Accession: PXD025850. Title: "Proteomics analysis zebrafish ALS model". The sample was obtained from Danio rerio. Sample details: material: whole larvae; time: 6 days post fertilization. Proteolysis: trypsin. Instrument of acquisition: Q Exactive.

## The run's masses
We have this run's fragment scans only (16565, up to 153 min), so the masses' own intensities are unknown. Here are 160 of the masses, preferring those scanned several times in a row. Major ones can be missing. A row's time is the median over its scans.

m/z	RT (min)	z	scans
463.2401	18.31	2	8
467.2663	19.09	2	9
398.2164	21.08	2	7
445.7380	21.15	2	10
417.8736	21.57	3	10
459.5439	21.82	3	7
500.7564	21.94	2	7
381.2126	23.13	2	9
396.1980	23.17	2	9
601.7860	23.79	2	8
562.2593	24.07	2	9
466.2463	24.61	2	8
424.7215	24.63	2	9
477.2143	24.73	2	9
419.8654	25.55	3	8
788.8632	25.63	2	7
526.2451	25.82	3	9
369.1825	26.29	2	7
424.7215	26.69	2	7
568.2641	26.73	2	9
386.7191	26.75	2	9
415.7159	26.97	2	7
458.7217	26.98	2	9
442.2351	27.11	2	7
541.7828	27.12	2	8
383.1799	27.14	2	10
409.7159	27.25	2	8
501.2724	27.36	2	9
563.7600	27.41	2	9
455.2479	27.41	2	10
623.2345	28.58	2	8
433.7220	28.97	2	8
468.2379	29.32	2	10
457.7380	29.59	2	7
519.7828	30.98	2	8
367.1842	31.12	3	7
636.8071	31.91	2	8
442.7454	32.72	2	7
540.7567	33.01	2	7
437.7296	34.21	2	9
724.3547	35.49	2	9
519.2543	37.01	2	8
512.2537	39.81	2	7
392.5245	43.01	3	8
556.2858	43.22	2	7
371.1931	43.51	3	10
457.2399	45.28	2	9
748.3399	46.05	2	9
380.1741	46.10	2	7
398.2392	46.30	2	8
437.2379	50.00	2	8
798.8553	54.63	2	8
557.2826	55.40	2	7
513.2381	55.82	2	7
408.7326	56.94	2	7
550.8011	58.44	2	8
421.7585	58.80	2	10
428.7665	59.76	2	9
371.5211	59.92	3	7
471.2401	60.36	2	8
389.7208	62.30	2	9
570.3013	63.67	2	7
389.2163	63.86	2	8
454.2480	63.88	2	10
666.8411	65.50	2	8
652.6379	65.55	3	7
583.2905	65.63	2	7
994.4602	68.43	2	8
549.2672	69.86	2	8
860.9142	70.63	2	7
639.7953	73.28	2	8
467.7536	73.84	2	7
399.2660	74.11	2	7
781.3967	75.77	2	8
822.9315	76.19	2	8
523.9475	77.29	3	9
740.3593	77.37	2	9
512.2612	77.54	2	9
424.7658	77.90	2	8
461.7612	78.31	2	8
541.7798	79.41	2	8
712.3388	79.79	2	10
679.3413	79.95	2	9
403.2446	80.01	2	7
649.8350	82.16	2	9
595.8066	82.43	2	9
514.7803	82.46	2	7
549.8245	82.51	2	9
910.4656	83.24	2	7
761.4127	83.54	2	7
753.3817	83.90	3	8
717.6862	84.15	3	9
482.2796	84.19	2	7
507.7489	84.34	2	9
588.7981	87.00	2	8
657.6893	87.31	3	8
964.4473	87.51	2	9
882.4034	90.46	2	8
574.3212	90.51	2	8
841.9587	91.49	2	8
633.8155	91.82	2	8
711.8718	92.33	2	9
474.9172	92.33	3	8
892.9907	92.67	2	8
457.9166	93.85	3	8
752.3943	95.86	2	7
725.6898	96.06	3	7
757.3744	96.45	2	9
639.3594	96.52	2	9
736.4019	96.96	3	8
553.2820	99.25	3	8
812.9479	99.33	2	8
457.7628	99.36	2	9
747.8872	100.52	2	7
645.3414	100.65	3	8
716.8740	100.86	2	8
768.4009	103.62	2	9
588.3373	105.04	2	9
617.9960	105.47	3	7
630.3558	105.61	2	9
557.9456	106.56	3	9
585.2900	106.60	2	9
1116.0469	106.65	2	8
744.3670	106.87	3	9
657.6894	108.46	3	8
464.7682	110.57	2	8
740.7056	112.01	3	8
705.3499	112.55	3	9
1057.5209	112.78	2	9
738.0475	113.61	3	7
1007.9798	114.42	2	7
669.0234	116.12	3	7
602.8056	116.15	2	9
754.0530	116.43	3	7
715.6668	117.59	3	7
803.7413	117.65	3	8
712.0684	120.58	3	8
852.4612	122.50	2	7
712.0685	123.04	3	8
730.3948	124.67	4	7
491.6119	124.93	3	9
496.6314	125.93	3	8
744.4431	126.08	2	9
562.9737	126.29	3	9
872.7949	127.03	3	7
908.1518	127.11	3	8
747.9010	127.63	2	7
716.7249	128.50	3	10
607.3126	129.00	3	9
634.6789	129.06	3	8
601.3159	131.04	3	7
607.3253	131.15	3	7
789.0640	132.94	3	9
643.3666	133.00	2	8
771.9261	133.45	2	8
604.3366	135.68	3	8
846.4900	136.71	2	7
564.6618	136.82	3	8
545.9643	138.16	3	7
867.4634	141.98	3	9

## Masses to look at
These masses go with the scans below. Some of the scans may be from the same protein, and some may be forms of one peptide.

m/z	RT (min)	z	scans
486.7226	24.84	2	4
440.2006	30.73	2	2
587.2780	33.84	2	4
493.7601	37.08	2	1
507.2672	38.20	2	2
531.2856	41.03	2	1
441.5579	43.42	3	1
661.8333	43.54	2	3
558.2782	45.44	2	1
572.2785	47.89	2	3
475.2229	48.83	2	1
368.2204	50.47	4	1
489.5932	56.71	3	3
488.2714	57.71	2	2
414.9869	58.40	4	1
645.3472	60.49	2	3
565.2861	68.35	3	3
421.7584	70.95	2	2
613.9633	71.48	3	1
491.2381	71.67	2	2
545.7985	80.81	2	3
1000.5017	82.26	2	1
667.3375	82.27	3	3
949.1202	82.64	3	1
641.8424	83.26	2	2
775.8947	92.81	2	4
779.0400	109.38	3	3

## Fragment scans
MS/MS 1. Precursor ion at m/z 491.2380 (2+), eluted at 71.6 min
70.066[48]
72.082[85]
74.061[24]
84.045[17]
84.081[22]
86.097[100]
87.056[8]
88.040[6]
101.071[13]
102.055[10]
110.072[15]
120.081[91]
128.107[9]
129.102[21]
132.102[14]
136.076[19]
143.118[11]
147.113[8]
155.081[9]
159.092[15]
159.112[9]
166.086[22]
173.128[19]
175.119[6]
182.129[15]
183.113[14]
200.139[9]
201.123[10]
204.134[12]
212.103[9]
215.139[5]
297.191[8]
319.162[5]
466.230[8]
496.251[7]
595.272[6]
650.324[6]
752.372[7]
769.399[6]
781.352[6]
Fragment annotation: 147.11 y1+, 204.13 y2+, 319.16 y3+, 466.23 y4+, 595.27 y5+, 781.35 y6+, 201.12 b2+, 129.10 y1-H2O+, 183.11 b2-H2O+, 173.13 a2+, 72.08 V immonium, 74.06 T immonium, 84.05 E-H2O immonium, 84.08 K-NH3 immonium, 88.04 D immonium, 102.06 E immonium, 120.08 F immonium, 159.09 W immonium
Proposed peptides:
1. VTWEFDGK	0.99

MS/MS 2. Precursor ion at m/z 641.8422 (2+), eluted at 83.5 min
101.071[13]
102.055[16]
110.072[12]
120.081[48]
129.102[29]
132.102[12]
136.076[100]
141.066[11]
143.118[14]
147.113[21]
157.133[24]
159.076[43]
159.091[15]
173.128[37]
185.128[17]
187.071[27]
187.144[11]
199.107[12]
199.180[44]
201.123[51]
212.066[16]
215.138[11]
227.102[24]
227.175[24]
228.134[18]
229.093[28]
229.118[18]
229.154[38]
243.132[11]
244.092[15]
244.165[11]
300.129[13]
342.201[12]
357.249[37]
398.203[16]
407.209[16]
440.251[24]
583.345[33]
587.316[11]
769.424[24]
Fragment annotation: 147.11 y1+, 357.25 y3+, 583.35 y5+, 769.42 y6+, 229.09 b2+, 300.13 b3+, 129.10 y1-H2O+, 212.07 b2-NH3+, 102.06 E immonium, 159.09 W immonium
Proposed peptides:
1. NNATIWPEPLK	0.99

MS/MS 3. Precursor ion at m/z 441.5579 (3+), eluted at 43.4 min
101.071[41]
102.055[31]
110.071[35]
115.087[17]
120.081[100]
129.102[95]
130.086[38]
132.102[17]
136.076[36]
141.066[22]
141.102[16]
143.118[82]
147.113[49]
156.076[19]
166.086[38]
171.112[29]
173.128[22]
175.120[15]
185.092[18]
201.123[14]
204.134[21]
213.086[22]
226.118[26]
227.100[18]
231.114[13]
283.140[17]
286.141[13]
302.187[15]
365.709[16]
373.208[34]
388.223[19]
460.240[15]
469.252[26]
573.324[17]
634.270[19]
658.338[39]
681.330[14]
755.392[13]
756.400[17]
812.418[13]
Fragment annotation: 147.11 y1+, 373.21 y3+, 460.24 y4+, 658.34 y6+, 755.39 y7+, 812.42 y8+, 171.11 b2+, 286.14 b3+, 129.10 y1-H2O+, 130.09 y1-NH3+, 143.12 a2+, 283.14 internal PQG, 101.07 Q immonium, 102.06 E immonium
Proposed peptides:
1. AVDPQGPPTSPEK	0.99

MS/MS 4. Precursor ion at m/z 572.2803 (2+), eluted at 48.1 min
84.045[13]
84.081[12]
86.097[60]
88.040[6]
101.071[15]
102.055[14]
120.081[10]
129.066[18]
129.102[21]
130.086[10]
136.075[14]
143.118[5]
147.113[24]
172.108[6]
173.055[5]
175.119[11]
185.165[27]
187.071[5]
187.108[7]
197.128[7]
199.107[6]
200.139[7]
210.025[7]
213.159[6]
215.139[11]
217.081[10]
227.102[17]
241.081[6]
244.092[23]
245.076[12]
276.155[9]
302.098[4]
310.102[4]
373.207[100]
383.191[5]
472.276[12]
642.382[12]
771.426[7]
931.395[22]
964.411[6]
Fragment annotation: 147.11 y1+, 276.16 y2+, 373.21 y3+, 472.28 y4+, 642.38 y6+, 771.43 y7+, 129.07 b2+, 244.09 b3+, 129.10 y1-H2O+, 130.09 y1-NH3+, 101.07 a2+, 173.06 internal GD, 185.17 internal IV-CO, 187.07 internal EG, 197.13 internal VP, 199.11 internal PE-CO, 213.16 internal IV, 217.08 internal DE-CO, 227.10 internal PE, 245.08 internal DE, 302.10 internal GDE, 84.05 E-H2O immonium, 84.08 K-NH3 immonium, 86.10 L/I immonium, 88.04 D immonium, 102.06 E immonium
Proposed peptides:
1. AGDEEGIVPEK	0.99

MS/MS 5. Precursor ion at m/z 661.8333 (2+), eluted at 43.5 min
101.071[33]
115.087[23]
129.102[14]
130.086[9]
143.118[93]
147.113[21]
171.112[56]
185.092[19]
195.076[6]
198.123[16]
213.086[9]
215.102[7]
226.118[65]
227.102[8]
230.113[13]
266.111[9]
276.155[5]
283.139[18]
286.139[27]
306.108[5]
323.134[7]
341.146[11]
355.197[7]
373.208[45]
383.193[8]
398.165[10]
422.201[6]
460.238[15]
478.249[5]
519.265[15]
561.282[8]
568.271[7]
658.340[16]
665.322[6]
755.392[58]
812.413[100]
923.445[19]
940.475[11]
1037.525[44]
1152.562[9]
Same neutral mass as scan 3, at another charge and at about the same time. The peaks in common include scan 3's b2+, b3+, y1+, y3+, y4+, y6+, y7+ and y8+.
Fragment annotation: 147.11 y1+, 276.16 y2+, 373.21 y3+, 460.24 y4+, 561.28 y5+, 658.34 y6+, 755.39 y7+, 812.41 y8+, 940.48 y9+, 1037.53 y10+, 519.27 y10++, 171.11 b2+, 286.14 b3+, 383.19 b4+, 568.27 b6+, 665.32 b7+, 129.10 y1-H2O+, 130.09 y1-NH3+, 355.20 y3-H2O+, 923.45 y9-NH3+, 143.12 a2+, 185.09 internal SP, 198.12 internal PQ-CO, 213.09 internal DP, 215.10 internal VD, 226.12 internal PQ, 227.10 internal PE, 283.14 internal PQG, 341.15 internal DPQ, 398.17 internal DPQG, 101.07 Q immonium
Proposed peptides:
1. AVDPQGPPTSPEK	0.99

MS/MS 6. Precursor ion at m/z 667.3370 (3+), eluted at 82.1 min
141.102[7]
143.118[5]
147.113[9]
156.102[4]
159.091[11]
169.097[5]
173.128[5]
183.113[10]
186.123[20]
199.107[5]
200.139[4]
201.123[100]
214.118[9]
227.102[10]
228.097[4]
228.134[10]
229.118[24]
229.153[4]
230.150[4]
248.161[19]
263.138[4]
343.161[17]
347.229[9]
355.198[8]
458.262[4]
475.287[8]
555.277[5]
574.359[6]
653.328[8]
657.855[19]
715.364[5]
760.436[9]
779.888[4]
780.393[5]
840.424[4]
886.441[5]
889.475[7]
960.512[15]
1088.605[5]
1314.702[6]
Fragment annotation: 147.11 y1+, 248.16 y2+, 347.23 y3+, 475.29 y4+, 574.36 y5+, 760.44 y6+, 889.48 y7+, 960.51 y8+, 1088.61 y9+, 1314.70 y11+, 657.86 y11++, 715.36 y12++, 779.89 y13++, 886.44 y15++, 229.12 b2+, 343.16 b3+, 230.15 y2-H2O+, 458.26 y4-NH3+, 201.12 a2+, 186.12 internal NV-CO, 199.11 internal PE-CO, 200.14 internal KA, 214.12 internal NV, 227.10 internal PE, 228.13 internal LN, 355.20 internal PEK, 555.28 internal PEKAE, 159.09 W immonium, 780.39 y13++ M+1
Proposed peptides:
1. DLNVEDPEKAEWVQVTK	0.99

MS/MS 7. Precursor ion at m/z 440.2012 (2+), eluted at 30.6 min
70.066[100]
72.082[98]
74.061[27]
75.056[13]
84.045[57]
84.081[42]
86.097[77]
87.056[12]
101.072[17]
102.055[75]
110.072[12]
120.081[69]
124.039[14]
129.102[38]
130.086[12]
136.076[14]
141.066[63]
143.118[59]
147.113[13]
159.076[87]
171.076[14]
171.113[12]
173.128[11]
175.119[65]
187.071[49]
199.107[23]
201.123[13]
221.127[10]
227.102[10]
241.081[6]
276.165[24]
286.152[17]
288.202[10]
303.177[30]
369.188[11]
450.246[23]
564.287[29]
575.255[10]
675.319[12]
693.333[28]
Fragment annotation: 175.12 y1+, 303.18 y2+, 450.25 y3+, 564.29 y4+, 693.33 y5+, 187.07 b2+, 286.15 y2-NH3+, 675.32 y5-H2O+, 159.08 a2+, 84.05 E-H2O immonium, 87.06 N immonium, 101.07 Q immonium, 102.06 E immonium, 120.08 F immonium
Proposed peptides:
1. GEENFQR	0.90

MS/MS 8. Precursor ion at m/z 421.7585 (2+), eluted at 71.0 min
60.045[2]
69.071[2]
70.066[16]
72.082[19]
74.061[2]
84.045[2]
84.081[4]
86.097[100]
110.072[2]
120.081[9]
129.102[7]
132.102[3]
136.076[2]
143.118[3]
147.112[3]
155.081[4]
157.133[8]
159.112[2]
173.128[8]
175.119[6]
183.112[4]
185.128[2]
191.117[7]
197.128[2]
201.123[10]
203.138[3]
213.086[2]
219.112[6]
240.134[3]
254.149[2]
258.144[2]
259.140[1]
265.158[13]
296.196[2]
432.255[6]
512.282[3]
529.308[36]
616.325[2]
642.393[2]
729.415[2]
Fragment annotation: 175.12 y1+, 432.26 y4+, 529.31 y5+, 265.16 y5++, 642.39 y6+, 201.12 b2+, 259.14 y2-NH3+, 512.28 y5-NH3+, 183.11 b2-H2O+, 296.20 b3-H2O+, 173.13 a2+, 155.08 internal PG, 240.13 internal GVT-H2O, 254.15 internal PGV, 258.14 internal GVT, 60.05 S immonium, 70.07 P immonium, 72.08 V immonium, 74.06 T immonium, 86.10 L/I immonium
Proposed peptides:
1. LSIPGVTR	0.99

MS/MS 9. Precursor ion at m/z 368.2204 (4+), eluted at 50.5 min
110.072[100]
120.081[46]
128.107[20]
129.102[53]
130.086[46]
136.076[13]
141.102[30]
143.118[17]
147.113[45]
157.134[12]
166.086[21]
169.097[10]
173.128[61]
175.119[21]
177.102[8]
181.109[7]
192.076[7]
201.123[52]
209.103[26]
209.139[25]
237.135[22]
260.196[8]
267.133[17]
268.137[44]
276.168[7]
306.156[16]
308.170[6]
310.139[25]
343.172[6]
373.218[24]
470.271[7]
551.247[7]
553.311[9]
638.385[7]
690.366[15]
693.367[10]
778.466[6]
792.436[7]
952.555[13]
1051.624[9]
Fragment annotation: 147.11 y1+, 260.20 y2+, 638.39 y6+, 952.56 y9+, 1051.62 y10+, 129.10 y1-H2O+, 130.09 y1-NH3+, 553.31 b11-H2O++, 306.16 internal PAH, 308.17 internal AHV, 110.07 H immonium
Proposed peptides:
1. IPAHVTGRPPPSLK	0.90
Probable co-eluting peptide: ARDPIHPPDPPTR (4+), giving 175.12 y1+, 276.17 y2+, 343.17 b3+, 373.22 y3+, 470.27 y4+, 690.37 b6+

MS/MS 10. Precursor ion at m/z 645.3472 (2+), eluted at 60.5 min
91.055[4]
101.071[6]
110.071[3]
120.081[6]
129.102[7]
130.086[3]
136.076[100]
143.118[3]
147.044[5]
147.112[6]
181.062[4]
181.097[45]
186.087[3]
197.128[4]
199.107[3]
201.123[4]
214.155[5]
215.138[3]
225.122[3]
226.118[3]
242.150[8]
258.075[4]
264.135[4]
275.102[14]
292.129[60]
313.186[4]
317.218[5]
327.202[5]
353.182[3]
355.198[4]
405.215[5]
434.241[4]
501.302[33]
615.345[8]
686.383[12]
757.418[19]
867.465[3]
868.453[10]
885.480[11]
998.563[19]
Fragment annotation: 147.11 y1+, 317.22 y3+, 501.30 y5+, 615.35 y6+, 686.38 y7+, 757.42 y8+, 885.48 y9+, 998.56 y10+, 292.13 b2+, 405.22 b3+, 129.10 y1-H2O+, 130.09 y1-NH3+, 867.47 y9-H2O+, 868.45 y9-NH3+, 434.24 y9-H2O++, 275.10 b2-NH3+, 264.14 a2+, 186.09 internal AN, 214.16 internal QI-CO, 242.15 internal QI, 313.19 internal IQA, 355.20 internal PSGI, 101.07 Q immonium, 136.08 Y immonium
Proposed peptides:
1. YQIQAANPSGIK	0.99

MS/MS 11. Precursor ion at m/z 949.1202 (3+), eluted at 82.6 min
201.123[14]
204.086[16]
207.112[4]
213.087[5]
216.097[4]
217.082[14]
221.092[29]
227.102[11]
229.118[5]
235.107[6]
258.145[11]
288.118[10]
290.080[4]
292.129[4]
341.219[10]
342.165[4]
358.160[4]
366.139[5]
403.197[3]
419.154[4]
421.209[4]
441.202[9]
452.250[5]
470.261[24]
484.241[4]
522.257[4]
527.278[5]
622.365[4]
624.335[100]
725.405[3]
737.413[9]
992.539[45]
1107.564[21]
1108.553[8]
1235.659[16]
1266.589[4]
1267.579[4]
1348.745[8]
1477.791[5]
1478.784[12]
Fragment annotation: 470.26 y4+, 527.28 y5+, 624.34 y6+, 737.41 y7+, 992.54 y10+, 1107.56 y11+, 1235.66 y12+, 1348.75 y13+, 1477.79 y14+, 221.09 b2+, 421.21 b4+, 258.15 y2-H2O+, 452.25 y4-H2O+, 403.20 b4-H2O+, 201.12 internal IS, 213.09 internal DP, 217.08 internal SE, 227.10 internal PE, 229.12 internal EV, 288.12 internal SEA, 290.08 internal C[Carbamidomethyl]E, 358.16 internal EEV
Proposed peptides:
1. YGISEAC[Carbamidomethyl]ETEEVEIKDPSALPGPPEK	0.90

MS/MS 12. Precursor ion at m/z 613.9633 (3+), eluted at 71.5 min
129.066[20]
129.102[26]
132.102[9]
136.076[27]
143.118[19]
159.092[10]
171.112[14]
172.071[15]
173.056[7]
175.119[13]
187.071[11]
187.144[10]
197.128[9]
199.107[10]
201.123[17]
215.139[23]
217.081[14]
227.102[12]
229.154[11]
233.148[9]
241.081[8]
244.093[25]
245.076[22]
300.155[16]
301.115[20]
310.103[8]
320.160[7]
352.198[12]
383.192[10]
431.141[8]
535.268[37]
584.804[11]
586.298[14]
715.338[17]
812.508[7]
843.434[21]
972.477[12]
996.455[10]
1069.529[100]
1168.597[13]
Compared with scan 4, this peptide measures about 696.32 Da heavier. Shared peaks include scan 4's b2+ and b3+. Shifted by that mass: that scan's y1+ to 843.43 (y6+ here), y2+ to 972.48 (y7+ here), y3+ to 1069.53 (y8+ here), y4+ to 1168.60 (y9+ here).
Fragment annotation: 175.12 y1+, 586.30 y4+, 715.34 y5+, 843.43 y6+, 972.48 y7+, 1069.53 y8+, 535.27 y8++, 1168.60 y9+, 584.80 y9++, 129.07 b2+, 244.09 b3+, 143.12 internal GI-CO, 171.11 internal GI, 173.06 internal GD, 187.07 internal EG, 197.13 internal VP, 199.11 internal PE-CO, 217.08 internal DE-CO, 227.10 internal PE, 245.08 internal DE, 300.16 internal EGI, 431.14 internal GDEE, 136.08 Y immonium
Proposed peptides:
1. AGDEEGIVPEKEYTFR	0.99

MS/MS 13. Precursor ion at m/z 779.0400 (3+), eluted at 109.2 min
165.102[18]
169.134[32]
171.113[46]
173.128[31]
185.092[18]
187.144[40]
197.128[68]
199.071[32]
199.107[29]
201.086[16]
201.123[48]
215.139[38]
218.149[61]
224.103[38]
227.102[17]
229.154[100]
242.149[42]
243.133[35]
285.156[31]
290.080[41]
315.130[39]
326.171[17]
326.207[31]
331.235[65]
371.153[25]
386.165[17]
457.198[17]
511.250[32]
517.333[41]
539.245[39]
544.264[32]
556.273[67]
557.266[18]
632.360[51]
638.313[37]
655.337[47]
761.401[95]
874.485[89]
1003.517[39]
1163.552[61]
Fragment annotation: 218.15 y2+, 331.24 y3+, 517.33 y5+, 632.36 y6+, 761.40 y7+, 874.49 y8+, 1003.52 y9+, 1163.55 y10+, 171.11 b2+, 242.15 b3+, 556.27 b6+, 655.34 b7+, 201.12 y2-NH3+, 539.25 b6-NH3+, 638.31 b7-NH3+, 185.09 internal PS, 201.09 internal AE, 215.14 internal EL-CO, 243.13 internal EL, 285.16 internal NAV, 290.08 internal C[Carbamidomethyl]E, 315.13 internal AEN, 371.15 internal GPSE, 386.17 internal AAEN
Proposed peptides:
1. VAAENAVGPSEFC[Carbamidomethyl]ELEDSVLAK	0.99

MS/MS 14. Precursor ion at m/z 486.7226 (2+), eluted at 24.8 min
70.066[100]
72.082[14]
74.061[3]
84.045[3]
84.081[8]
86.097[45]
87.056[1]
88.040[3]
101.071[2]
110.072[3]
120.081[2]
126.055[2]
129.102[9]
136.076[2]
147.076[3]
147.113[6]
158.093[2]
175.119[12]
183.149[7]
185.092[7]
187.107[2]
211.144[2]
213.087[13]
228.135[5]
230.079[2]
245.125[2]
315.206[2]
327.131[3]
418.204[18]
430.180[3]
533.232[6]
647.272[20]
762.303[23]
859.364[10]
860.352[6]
Fragment annotation: 175.12 y1+, 418.20 y4+, 533.23 y5+, 647.27 y6+, 762.30 y7+, 430.18 y8++, 211.14 b2+, 158.09 y1-NH3+, 183.15 a2+, 185.09 internal PD-CO, 213.09 internal PD, 230.08 internal DN, 327.13 internal PDN, 70.07 P immonium, 84.05 E-H2O immonium, 86.10 L/I immonium, 87.06 N immonium, 88.04 D immonium
Proposed peptides:
1. LPDNDGGER	0.99

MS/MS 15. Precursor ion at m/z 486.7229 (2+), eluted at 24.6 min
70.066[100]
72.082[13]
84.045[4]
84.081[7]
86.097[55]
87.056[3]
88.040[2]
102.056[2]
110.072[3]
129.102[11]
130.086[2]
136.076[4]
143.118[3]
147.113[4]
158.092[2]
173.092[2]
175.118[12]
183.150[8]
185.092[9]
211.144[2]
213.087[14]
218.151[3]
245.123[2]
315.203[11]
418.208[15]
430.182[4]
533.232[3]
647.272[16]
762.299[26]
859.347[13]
Same precursor as scan 14 and at about the same time. Recurring here: scan 14's b2+, y1+, y4+, y5+, y6+, y7+ and y8++.
Fragment annotation: 175.12 y1+, 418.21 y4+, 533.23 y5+, 647.27 y6+, 762.30 y7+, 859.35 y8+, 430.18 y8++, 211.14 b2+, 158.09 y1-NH3+, 183.15 a2+, 185.09 internal PD-CO, 213.09 internal PD, 70.07 P immonium, 84.05 E-H2O immonium, 86.10 L/I immonium, 87.06 N immonium, 88.04 D immonium, 102.06 E immonium
Proposed peptides:
1. LPDNDGGER	0.99

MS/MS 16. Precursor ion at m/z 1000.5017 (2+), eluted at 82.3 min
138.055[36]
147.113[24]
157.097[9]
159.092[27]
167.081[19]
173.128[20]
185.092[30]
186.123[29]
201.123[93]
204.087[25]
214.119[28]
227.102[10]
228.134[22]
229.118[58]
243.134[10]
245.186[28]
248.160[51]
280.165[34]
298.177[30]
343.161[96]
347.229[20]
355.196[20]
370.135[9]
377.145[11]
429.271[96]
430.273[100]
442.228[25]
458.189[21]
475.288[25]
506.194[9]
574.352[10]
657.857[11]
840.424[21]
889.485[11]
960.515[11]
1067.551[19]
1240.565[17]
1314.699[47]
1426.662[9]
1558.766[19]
Same neutral mass as scan 6, in a different charge state and at about the same time. The peaks in common include scan 6's y2+, y3+, y4+, y5+, y7+, y8+, y11+ and y11++.
Fragment annotation: 147.11 y1+, 248.16 y2+, 347.23 y3+, 475.29 y4+, 574.35 y5+, 889.49 y7+, 960.52 y8+, 1314.70 y11+, 657.86 y11++, 1558.77 y13+, 229.12 b2+, 343.16 b3+, 442.23 b4+, 1240.57 b11+, 1426.66 b12+, 201.12 a2+, 186.12 internal NV-CO, 214.12 internal NV, 227.10 internal PE, 228.13 internal LN, 355.20 internal PEK, 458.19 internal NVED, 159.09 W immonium
Proposed peptides:
1. DLNVEDPEKAEWVQVTK	0.99

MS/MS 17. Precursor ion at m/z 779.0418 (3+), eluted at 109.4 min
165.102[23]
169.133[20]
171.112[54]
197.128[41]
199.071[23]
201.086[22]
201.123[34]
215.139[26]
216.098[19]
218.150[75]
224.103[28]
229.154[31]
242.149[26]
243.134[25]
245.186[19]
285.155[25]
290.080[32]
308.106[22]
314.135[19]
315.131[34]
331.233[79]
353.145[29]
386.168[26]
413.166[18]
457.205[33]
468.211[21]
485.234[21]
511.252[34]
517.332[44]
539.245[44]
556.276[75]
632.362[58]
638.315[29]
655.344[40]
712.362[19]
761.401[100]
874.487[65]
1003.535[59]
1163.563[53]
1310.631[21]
Same precursor as scan 13 and at about the same time. Shared peaks include scan 13's y2+, y3+, y5+, y6+, y7+, y8+, y9+ and y10+.
Fragment annotation: 218.15 y2+, 331.23 y3+, 517.33 y5+, 632.36 y6+, 761.40 y7+, 874.49 y8+, 1003.54 y9+, 1163.56 y10+, 1310.63 y11+, 171.11 b2+, 242.15 b3+, 485.23 b5+, 556.28 b6+, 655.34 b7+, 712.36 b8+, 201.12 y2-NH3+, 468.21 b5-NH3+, 539.25 b6-NH3+, 638.32 b7-NH3+, 201.09 internal AE, 215.14 internal EL-CO, 243.13 internal EL, 285.16 internal NAV, 290.08 internal C[Carbamidomethyl]E, 308.11 internal FC[Carbamidomethyl], 314.14 internal PSE, 315.13 internal AEN, 386.17 internal AAEN
Proposed peptides:
1. VAAENAVGPSEFC[Carbamidomethyl]ELEDSVLAK	0.99

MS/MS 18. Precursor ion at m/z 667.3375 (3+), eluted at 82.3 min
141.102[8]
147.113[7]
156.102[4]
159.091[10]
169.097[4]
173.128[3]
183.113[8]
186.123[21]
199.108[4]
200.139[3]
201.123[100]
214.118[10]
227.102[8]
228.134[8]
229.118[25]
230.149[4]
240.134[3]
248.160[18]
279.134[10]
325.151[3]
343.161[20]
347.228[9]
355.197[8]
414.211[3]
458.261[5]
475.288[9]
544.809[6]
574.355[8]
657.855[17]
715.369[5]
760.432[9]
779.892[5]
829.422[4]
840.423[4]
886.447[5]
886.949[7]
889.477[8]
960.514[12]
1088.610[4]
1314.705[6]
Same precursor as scan 6 and at about the same time. Recurring here: that scan's y7+, y8+, y9+, y11+, y11++, y12++, y13++ and y15++.
Fragment annotation: 147.11 y1+, 248.16 y2+, 347.23 y3+, 475.29 y4+, 574.36 y5+, 760.43 y6+, 889.48 y7+, 960.51 y8+, 1088.61 y9+, 544.81 y9++, 1314.71 y11+, 657.86 y11++, 715.37 y12++, 779.89 y13++, 829.42 y14++, 886.45 y15++, 229.12 b2+, 343.16 b3+, 230.15 y2-H2O+, 458.26 y4-NH3+, 325.15 b3-H2O+, 201.12 a2+, 186.12 internal NV-CO, 199.11 internal PE-CO, 200.14 internal KA, 214.12 internal NV, 227.10 internal PE, 228.13 internal LN, 355.20 internal PEK, 414.21 internal WVQ, 159.09 W immonium, 886.95 y15++ M+1
Proposed peptides:
1. DLNVEDPEKAEWVQVTK	0.99

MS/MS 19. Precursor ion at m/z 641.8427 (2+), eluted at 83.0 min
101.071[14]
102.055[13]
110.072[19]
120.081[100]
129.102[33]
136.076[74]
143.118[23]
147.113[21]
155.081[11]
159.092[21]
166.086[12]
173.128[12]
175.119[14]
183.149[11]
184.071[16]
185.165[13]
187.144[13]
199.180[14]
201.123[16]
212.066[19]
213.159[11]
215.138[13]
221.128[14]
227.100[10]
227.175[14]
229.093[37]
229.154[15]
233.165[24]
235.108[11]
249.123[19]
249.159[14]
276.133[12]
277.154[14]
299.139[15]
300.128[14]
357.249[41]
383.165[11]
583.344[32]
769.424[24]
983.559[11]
Same precursor as scan 2. Recurring here: that scan's b2+, b3+, y1+, y3+, y5+ and y6+.
Fragment annotation: 147.11 y1+, 357.25 y3+, 583.34 y5+, 769.42 y6+, 983.56 y8+, 229.09 b2+, 300.13 b3+, 129.10 y1-H2O+, 212.07 b2-NH3+, 383.17 b4-H2O+, 102.06 E immonium, 159.09 W immonium
Proposed peptides:
1. NNATIWPEPLK	0.99

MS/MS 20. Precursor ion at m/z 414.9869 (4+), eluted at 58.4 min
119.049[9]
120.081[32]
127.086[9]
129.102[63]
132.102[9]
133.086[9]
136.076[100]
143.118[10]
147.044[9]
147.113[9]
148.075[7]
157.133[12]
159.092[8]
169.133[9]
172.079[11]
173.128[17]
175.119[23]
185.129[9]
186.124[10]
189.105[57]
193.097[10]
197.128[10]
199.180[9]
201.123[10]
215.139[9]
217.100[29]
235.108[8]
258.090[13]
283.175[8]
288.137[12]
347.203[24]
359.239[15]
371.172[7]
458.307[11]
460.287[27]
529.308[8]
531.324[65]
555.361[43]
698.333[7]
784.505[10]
Fragment annotation: 175.12 y1+, 359.24 y3+, 458.31 y4+, 555.36 y5+, 784.51 y7+, 529.31 y9++, 193.10 a2+, 283.18 internal PGK, 371.17 internal PC[Carbamidomethyl]I, 136.08 Y immonium
Proposed peptides:
1. YGPGKPC[Carbamidomethyl]ITKPVIAR	0.90

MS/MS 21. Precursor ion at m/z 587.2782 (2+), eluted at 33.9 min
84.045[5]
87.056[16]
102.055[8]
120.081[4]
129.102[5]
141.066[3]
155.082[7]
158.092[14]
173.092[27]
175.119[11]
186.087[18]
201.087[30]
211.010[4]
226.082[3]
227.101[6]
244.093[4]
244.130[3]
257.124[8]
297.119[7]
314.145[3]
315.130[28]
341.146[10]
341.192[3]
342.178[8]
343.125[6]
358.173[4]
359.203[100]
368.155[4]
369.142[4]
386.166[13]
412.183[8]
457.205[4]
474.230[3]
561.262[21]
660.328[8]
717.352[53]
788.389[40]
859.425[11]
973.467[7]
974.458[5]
Fragment annotation: 175.12 y1+, 359.20 y3+, 474.23 y4+, 561.26 y5+, 660.33 y6+, 717.35 y7+, 788.39 y8+, 859.43 y9+, 973.47 y10+, 201.09 b2+, 315.13 b3+, 386.17 b4+, 457.21 b5+, 158.09 y1-NH3+, 341.19 y3-H2O+, 342.18 y3-NH3+, 297.12 b3-H2O+, 368.16 b4-H2O+, 369.14 b4-NH3+, 173.09 a2+, 358.17 a4+, 186.09 internal NA, 226.08 internal EN-H2O, 244.09 internal EN, 244.13 internal GVS, 257.12 internal NAA, 314.15 internal NAAG, 84.05 E-H2O immonium, 87.06 N immonium, 102.06 E immonium
Proposed peptides:
1. AENAAGVSDPSR	0.99

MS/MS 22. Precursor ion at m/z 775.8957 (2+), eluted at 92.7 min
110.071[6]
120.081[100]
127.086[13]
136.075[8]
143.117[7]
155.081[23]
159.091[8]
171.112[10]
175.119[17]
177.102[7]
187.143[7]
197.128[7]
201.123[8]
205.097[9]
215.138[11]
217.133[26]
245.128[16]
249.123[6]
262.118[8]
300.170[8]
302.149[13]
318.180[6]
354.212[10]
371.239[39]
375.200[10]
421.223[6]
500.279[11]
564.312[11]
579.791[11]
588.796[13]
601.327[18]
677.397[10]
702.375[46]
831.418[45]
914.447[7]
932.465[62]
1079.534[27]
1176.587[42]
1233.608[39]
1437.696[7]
Fragment annotation: 175.12 y1+, 371.24 y3+, 500.28 y4+, 601.33 y5+, 702.38 y6+, 831.42 y7+, 932.47 y8+, 1079.53 y9+, 1176.59 y10+, 588.80 y10++, 1233.61 y11+, 1437.70 y13+, 171.11 b2+, 318.18 b3+, 375.20 b4+, 354.21 y3-NH3+, 914.45 y8-H2O+, 579.79 y10-H2O++, 300.17 b3-H2O+, 143.12 a2+, 127.09 internal GP-CO, 155.08 internal GP, 177.10 internal GF-CO, 197.13 internal PV, 205.10 internal GF, 217.13 internal PF-CO, 245.13 internal PF, 249.12 internal FT, 262.12 internal GFG, 302.15 internal FGP, 120.08 F immonium
Proposed peptides:
1. LGFGPFTETTEPVR	0.99

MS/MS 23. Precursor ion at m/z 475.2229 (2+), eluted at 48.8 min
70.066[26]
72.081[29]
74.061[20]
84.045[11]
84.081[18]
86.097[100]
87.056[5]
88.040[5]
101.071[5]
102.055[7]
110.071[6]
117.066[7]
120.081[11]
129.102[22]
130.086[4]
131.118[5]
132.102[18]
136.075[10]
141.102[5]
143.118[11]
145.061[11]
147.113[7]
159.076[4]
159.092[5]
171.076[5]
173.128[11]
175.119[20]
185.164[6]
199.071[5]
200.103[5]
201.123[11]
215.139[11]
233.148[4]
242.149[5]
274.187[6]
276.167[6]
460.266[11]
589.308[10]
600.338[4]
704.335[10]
Fragment annotation: 175.12 y1+, 274.19 y2+, 460.27 y3+, 589.31 y4+, 704.34 y5+, 145.06 b2+, 117.07 a2+, 72.08 V immonium, 74.06 T immonium, 84.05 E-H2O immonium, 88.04 D immonium, 102.06 E immonium, 159.09 W immonium
Proposed peptides:
1. SGTDEWVR	0.99

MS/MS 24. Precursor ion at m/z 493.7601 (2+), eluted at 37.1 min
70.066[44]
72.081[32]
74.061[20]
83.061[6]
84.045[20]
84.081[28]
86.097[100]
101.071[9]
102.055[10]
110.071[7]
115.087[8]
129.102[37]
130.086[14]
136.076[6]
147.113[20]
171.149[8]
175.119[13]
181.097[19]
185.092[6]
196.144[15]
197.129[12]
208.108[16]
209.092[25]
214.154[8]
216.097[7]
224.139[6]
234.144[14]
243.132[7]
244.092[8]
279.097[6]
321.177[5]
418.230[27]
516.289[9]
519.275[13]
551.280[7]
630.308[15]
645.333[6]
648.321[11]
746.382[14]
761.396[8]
Fragment annotation: 147.11 y1+, 234.14 y2+, 321.18 y3+, 418.23 y4+, 519.28 y5+, 648.32 y6+, 761.40 y7+, 129.10 y1-H2O+, 130.09 y1-NH3+, 630.31 y6-H2O+, 208.11 b2-H2O+, 209.09 b2-NH3+, 551.28 b5-H2O+, 101.07 a1+, 185.09 internal PS, 243.13 internal IE, 70.07 P immonium, 74.06 T immonium, 84.05 E-H2O immonium, 84.08 K-NH3 immonium, 86.10 L/I immonium, 102.06 E immonium
Proposed peptides:
1. QPIETPSSK	0.99

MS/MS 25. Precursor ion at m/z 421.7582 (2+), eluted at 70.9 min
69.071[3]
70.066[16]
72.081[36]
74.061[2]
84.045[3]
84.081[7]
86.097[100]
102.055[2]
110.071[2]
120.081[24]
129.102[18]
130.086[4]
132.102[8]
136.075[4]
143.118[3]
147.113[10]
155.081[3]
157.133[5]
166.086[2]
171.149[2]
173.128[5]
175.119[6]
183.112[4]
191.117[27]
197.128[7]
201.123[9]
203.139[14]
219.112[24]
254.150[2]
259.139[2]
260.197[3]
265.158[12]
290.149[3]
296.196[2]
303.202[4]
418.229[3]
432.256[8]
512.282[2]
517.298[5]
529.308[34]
Same precursor as scan 8 and at about the same time. The peaks in common include scan 8's b2+, y1+, y4+, y5+ and y5++.
Fragment annotation: 175.12 y1+, 432.26 y4+, 529.31 y5+, 265.16 y5++, 201.12 b2+, 259.14 y2-NH3+, 512.28 y5-NH3+, 183.11 b2-H2O+, 296.20 b3-H2O+, 173.13 a2+, 155.08 internal PG, 254.15 internal PGV, 70.07 P immonium, 72.08 V immonium, 74.06 T immonium, 86.10 L/I immonium
Proposed peptides:
1. LSIPGVTR	0.95

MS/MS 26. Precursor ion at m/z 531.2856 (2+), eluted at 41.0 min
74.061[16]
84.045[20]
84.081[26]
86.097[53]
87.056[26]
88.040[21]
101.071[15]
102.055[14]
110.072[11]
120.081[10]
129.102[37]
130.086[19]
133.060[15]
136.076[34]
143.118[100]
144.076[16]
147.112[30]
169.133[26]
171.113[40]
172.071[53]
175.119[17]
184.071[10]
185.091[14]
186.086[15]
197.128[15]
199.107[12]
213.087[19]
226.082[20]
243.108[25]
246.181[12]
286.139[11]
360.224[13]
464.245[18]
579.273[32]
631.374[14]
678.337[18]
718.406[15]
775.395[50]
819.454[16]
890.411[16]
Fragment annotation: 147.11 y1+, 246.18 y2+, 360.22 y3+, 631.37 y6+, 718.41 y7+, 819.45 y8+, 172.07 b2+, 243.11 b3+, 129.10 y1-H2O+, 130.09 y1-NH3+, 226.08 b3-NH3+, 87.06 a1+, 144.08 a2+, 74.06 T immonium, 84.08 K-NH3 immonium, 86.10 L/I immonium
Proposed peptides:
1. NGATSGTINVK	0.99
Probable co-eluting peptide: AVDPVDTTSR (2+), giving 171.11 b2+, 175.12 y1+, 286.14 b3+, 464.25 y4+, 579.27 y5+, 678.34 y6+, 775.40 y7+

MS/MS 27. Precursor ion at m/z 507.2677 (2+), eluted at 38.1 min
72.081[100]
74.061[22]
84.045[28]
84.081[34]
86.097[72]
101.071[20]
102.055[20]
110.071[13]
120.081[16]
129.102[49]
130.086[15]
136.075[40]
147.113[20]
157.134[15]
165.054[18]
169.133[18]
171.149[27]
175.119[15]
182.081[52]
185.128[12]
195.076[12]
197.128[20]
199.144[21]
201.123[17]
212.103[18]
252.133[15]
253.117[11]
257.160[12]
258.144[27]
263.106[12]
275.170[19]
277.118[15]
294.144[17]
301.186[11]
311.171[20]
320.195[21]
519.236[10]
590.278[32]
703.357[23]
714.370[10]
Fragment annotation: 147.11 y1+, 275.17 y2+, 519.24 y4+, 590.28 y5+, 703.36 y6+, 212.10 b2+, 311.17 b3+, 129.10 y1-H2O+, 130.09 y1-NH3+, 257.16 y2-H2O+, 258.14 y2-NH3+, 195.08 b2-NH3+, 294.14 b3-NH3+, 157.13 internal IA-CO, 169.13 internal PV-CO, 185.13 internal IA, 197.13 internal PV, 72.08 V immonium, 84.05 E-H2O immonium, 84.08 K-NH3 immonium, 86.10 L/I immonium, 101.07 Q immonium, 102.06 E immonium
Proposed peptides:
1. NPVIAEDQK	0.99

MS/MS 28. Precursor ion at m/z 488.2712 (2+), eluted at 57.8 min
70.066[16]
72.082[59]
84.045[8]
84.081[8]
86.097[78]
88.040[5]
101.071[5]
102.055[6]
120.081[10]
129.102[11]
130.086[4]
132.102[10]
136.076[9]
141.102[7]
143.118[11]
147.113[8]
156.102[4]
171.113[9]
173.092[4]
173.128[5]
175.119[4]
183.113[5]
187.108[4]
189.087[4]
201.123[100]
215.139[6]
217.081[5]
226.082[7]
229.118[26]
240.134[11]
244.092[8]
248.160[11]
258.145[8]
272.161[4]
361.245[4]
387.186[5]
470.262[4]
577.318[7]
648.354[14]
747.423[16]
Fragment annotation: 147.11 y1+, 248.16 y2+, 361.25 y3+, 577.32 y5+, 648.35 y6+, 747.42 y7+, 229.12 b2+, 129.10 y1-H2O+, 130.09 y1-NH3+, 88.04 a1+, 201.12 a2+, 143.12 internal VA-CO, 171.11 internal VA, 189.09 internal SE-CO, 215.14 internal IT, 217.08 internal SE, 240.13 internal VAS-H2O, 258.15 internal VAS, 387.19 internal VASE, 72.08 V immonium, 84.05 E-H2O immonium, 84.08 K-NH3 immonium, 86.10 L/I immonium, 102.06 E immonium
Proposed peptides:
1. DIVASEITK	0.99

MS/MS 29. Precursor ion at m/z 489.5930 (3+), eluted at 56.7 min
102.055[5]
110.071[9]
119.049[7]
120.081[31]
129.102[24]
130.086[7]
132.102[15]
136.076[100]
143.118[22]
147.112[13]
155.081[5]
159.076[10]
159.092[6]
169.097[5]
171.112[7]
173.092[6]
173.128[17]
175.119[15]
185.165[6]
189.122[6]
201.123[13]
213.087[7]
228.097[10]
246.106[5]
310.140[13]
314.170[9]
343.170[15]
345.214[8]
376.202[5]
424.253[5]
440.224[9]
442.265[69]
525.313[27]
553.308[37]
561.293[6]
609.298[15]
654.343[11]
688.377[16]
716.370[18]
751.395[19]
Fragment annotation: 147.11 y1+, 345.21 y3+, 442.27 y4+, 654.34 y6+, 751.40 y7+, 376.20 y7++, 343.17 b3+, 440.22 b4+, 553.31 b5+, 716.37 b6+, 129.10 y1-H2O+, 130.09 y1-NH3+, 424.25 y4-H2O+, 525.31 a5+, 688.38 a6+, 213.09 internal DP, 310.14 internal PPD, 136.08 Y immonium
Proposed peptides:
1. ARDPIYPPDPPTK	0.99

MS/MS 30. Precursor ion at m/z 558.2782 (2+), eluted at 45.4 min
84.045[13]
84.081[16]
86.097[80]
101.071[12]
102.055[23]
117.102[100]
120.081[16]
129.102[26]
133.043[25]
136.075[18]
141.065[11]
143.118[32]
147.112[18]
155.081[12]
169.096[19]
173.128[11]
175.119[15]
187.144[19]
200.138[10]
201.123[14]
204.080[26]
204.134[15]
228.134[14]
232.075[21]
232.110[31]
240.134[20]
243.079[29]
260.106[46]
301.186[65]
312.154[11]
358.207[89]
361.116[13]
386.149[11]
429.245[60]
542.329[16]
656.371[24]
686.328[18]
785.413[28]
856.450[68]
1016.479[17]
Fragment annotation: 147.11 y1+, 204.13 y2+, 301.19 y3+, 358.21 y4+, 429.25 y5+, 542.33 y6+, 656.37 y7+, 785.41 y8+, 856.45 y9+, 1016.48 y10+, 260.11 b2+, 129.10 y1-H2O+, 232.11 a2+, 155.08 internal GP, 200.14 internal NI-CO, 204.08 internal C[Carbamidomethyl]A-CO, 228.13 internal NI, 232.08 internal C[Carbamidomethyl]A, 361.12 internal C[Carbamidomethyl]AE, 84.05 E-H2O immonium, 84.08 K-NH3 immonium, 86.10 L/I immonium, 102.06 E immonium, 133.04 C(cam) immonium
Proposed peptides:
1. VC[Carbamidomethyl]AENIAGPGK	0.99

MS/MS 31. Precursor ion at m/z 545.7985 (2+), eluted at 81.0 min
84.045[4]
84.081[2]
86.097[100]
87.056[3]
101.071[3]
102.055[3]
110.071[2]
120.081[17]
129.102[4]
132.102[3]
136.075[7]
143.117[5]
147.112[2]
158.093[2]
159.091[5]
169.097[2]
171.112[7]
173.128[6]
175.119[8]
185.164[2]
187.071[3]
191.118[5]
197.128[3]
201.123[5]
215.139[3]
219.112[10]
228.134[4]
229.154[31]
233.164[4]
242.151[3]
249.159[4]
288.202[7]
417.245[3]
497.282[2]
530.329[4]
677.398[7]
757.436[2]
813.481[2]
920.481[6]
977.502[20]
Fragment annotation: 175.12 y1+, 288.20 y2+, 417.25 y3+, 530.33 y4+, 677.40 y5+, 920.48 y8+, 977.50 y9+, 171.11 b2+, 228.13 b3+, 158.09 y1-NH3+, 143.12 a2+, 187.07 internal GE, 84.05 E-H2O immonium, 86.10 L/I immonium, 102.06 E immonium, 120.08 F immonium
Proposed peptides:
1. IGGGEFIELR	0.99

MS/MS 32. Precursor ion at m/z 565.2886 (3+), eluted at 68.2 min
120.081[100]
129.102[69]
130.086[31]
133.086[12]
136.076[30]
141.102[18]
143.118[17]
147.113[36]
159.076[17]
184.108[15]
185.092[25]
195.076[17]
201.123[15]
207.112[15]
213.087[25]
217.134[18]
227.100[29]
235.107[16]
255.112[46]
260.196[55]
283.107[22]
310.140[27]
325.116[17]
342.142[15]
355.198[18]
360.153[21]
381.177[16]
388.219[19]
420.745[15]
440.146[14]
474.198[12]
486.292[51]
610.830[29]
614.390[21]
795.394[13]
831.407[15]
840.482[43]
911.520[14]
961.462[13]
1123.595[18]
Fragment annotation: 147.11 y1+, 260.20 y2+, 486.29 y4+, 614.39 y5+, 840.48 y7+, 420.75 y7++, 911.52 y8+, 1123.60 y10+, 610.83 y11++, 474.20 b4+, 129.10 y1-H2O+, 130.09 y1-NH3+, 195.08 b2-NH3+, 342.14 b3-NH3+, 184.11 a2+, 185.09 internal DP-CO, 213.09 internal DP, 310.14 internal DPP, 355.20 internal PEK, 360.15 internal PFD, 381.18 internal PPDA, 120.08 F immonium
Proposed peptides:
1. NPFDPPDAPEKPEIK	0.99

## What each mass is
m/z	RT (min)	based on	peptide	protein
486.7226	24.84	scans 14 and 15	LPDNDGGER	ttn.2
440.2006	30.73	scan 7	GEENFQR	ttn.2
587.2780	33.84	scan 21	AENAAGVSDPSR	ttn.2
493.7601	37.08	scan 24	QPIETPSSK	ttn.2
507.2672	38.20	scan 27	NPVIAEDQK	ttn.2
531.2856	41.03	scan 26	NGATSGTINVK	ttn.2
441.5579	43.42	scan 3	AVDPQGPPTSPEK	ttn.2
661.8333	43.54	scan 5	AVDPQGPPTSPEK	ttn.2
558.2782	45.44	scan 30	VC[Carbamidomethyl]AENIAGPGK	ttn.2
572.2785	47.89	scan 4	AGDEEGIVPEK	ttn.2
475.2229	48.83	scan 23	SGTDEWVR	ttn.2
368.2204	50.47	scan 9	IPAHVTGRPPPSLK	ttn.2
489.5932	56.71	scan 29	ARDPIYPPDPPTK	ttn.2
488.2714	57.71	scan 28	DIVASEITK	ttn.2
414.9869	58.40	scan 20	YGPGKPC[Carbamidomethyl]ITKPVIAR	ttn.2
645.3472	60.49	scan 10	YQIQAANPSGIK	ttn.2
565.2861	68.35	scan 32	NPFDPPDAPEKPEIK	ttn.2
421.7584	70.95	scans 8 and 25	LSIPGVTR	ttn.2
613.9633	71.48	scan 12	AGDEEGIVPEKEYTFR	ttn.2
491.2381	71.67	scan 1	VTWEFDGK	ttn.2
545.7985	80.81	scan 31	IGGGEFIELR	ttn.2
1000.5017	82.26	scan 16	DLNVEDPEKAEWVQVTK	ttn.2
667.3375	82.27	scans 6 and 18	DLNVEDPEKAEWVQVTK	ttn.2
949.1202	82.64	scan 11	YGISEAC[Carbamidomethyl]ETEEVEIKDPSALPGPPEK	ttn.2
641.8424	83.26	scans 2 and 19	NNATIWPEPLK	ttn.2
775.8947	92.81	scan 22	LGFGPFTETTEPVR	ttn.2
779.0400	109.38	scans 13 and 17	VAAENAVGPSEFC[Carbamidomethyl]ELEDSVLAK	ttn.2

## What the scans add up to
- Scans 1, 2, 3, 4, 5, 6, 7, 8, 9, 10, 11, 12, 13, 14, 15, 16, 17, 18, 19, 20, 21, 22, 23, 24, 25, 26, 27, 28, 29, 30, 31 and 32: 25 peptides of Titin isoform X1 (ttn.2, A0AC58GHF7). These scans cover residues 12663-12670, 12795-12816, 12984-12999, 13105-13115, 13125-13133, 13199-13217, 13262-13268, 13296-13307, 13360-13370, 13576-13605, 13669-13679, 13817-13830, 13867-13878, 13938-13946, 13981-13993, 14155-14162, 14231-14247, 14275-14300, 14538-14545, 14630-14638 and 14687-14713 of its 31820 residues.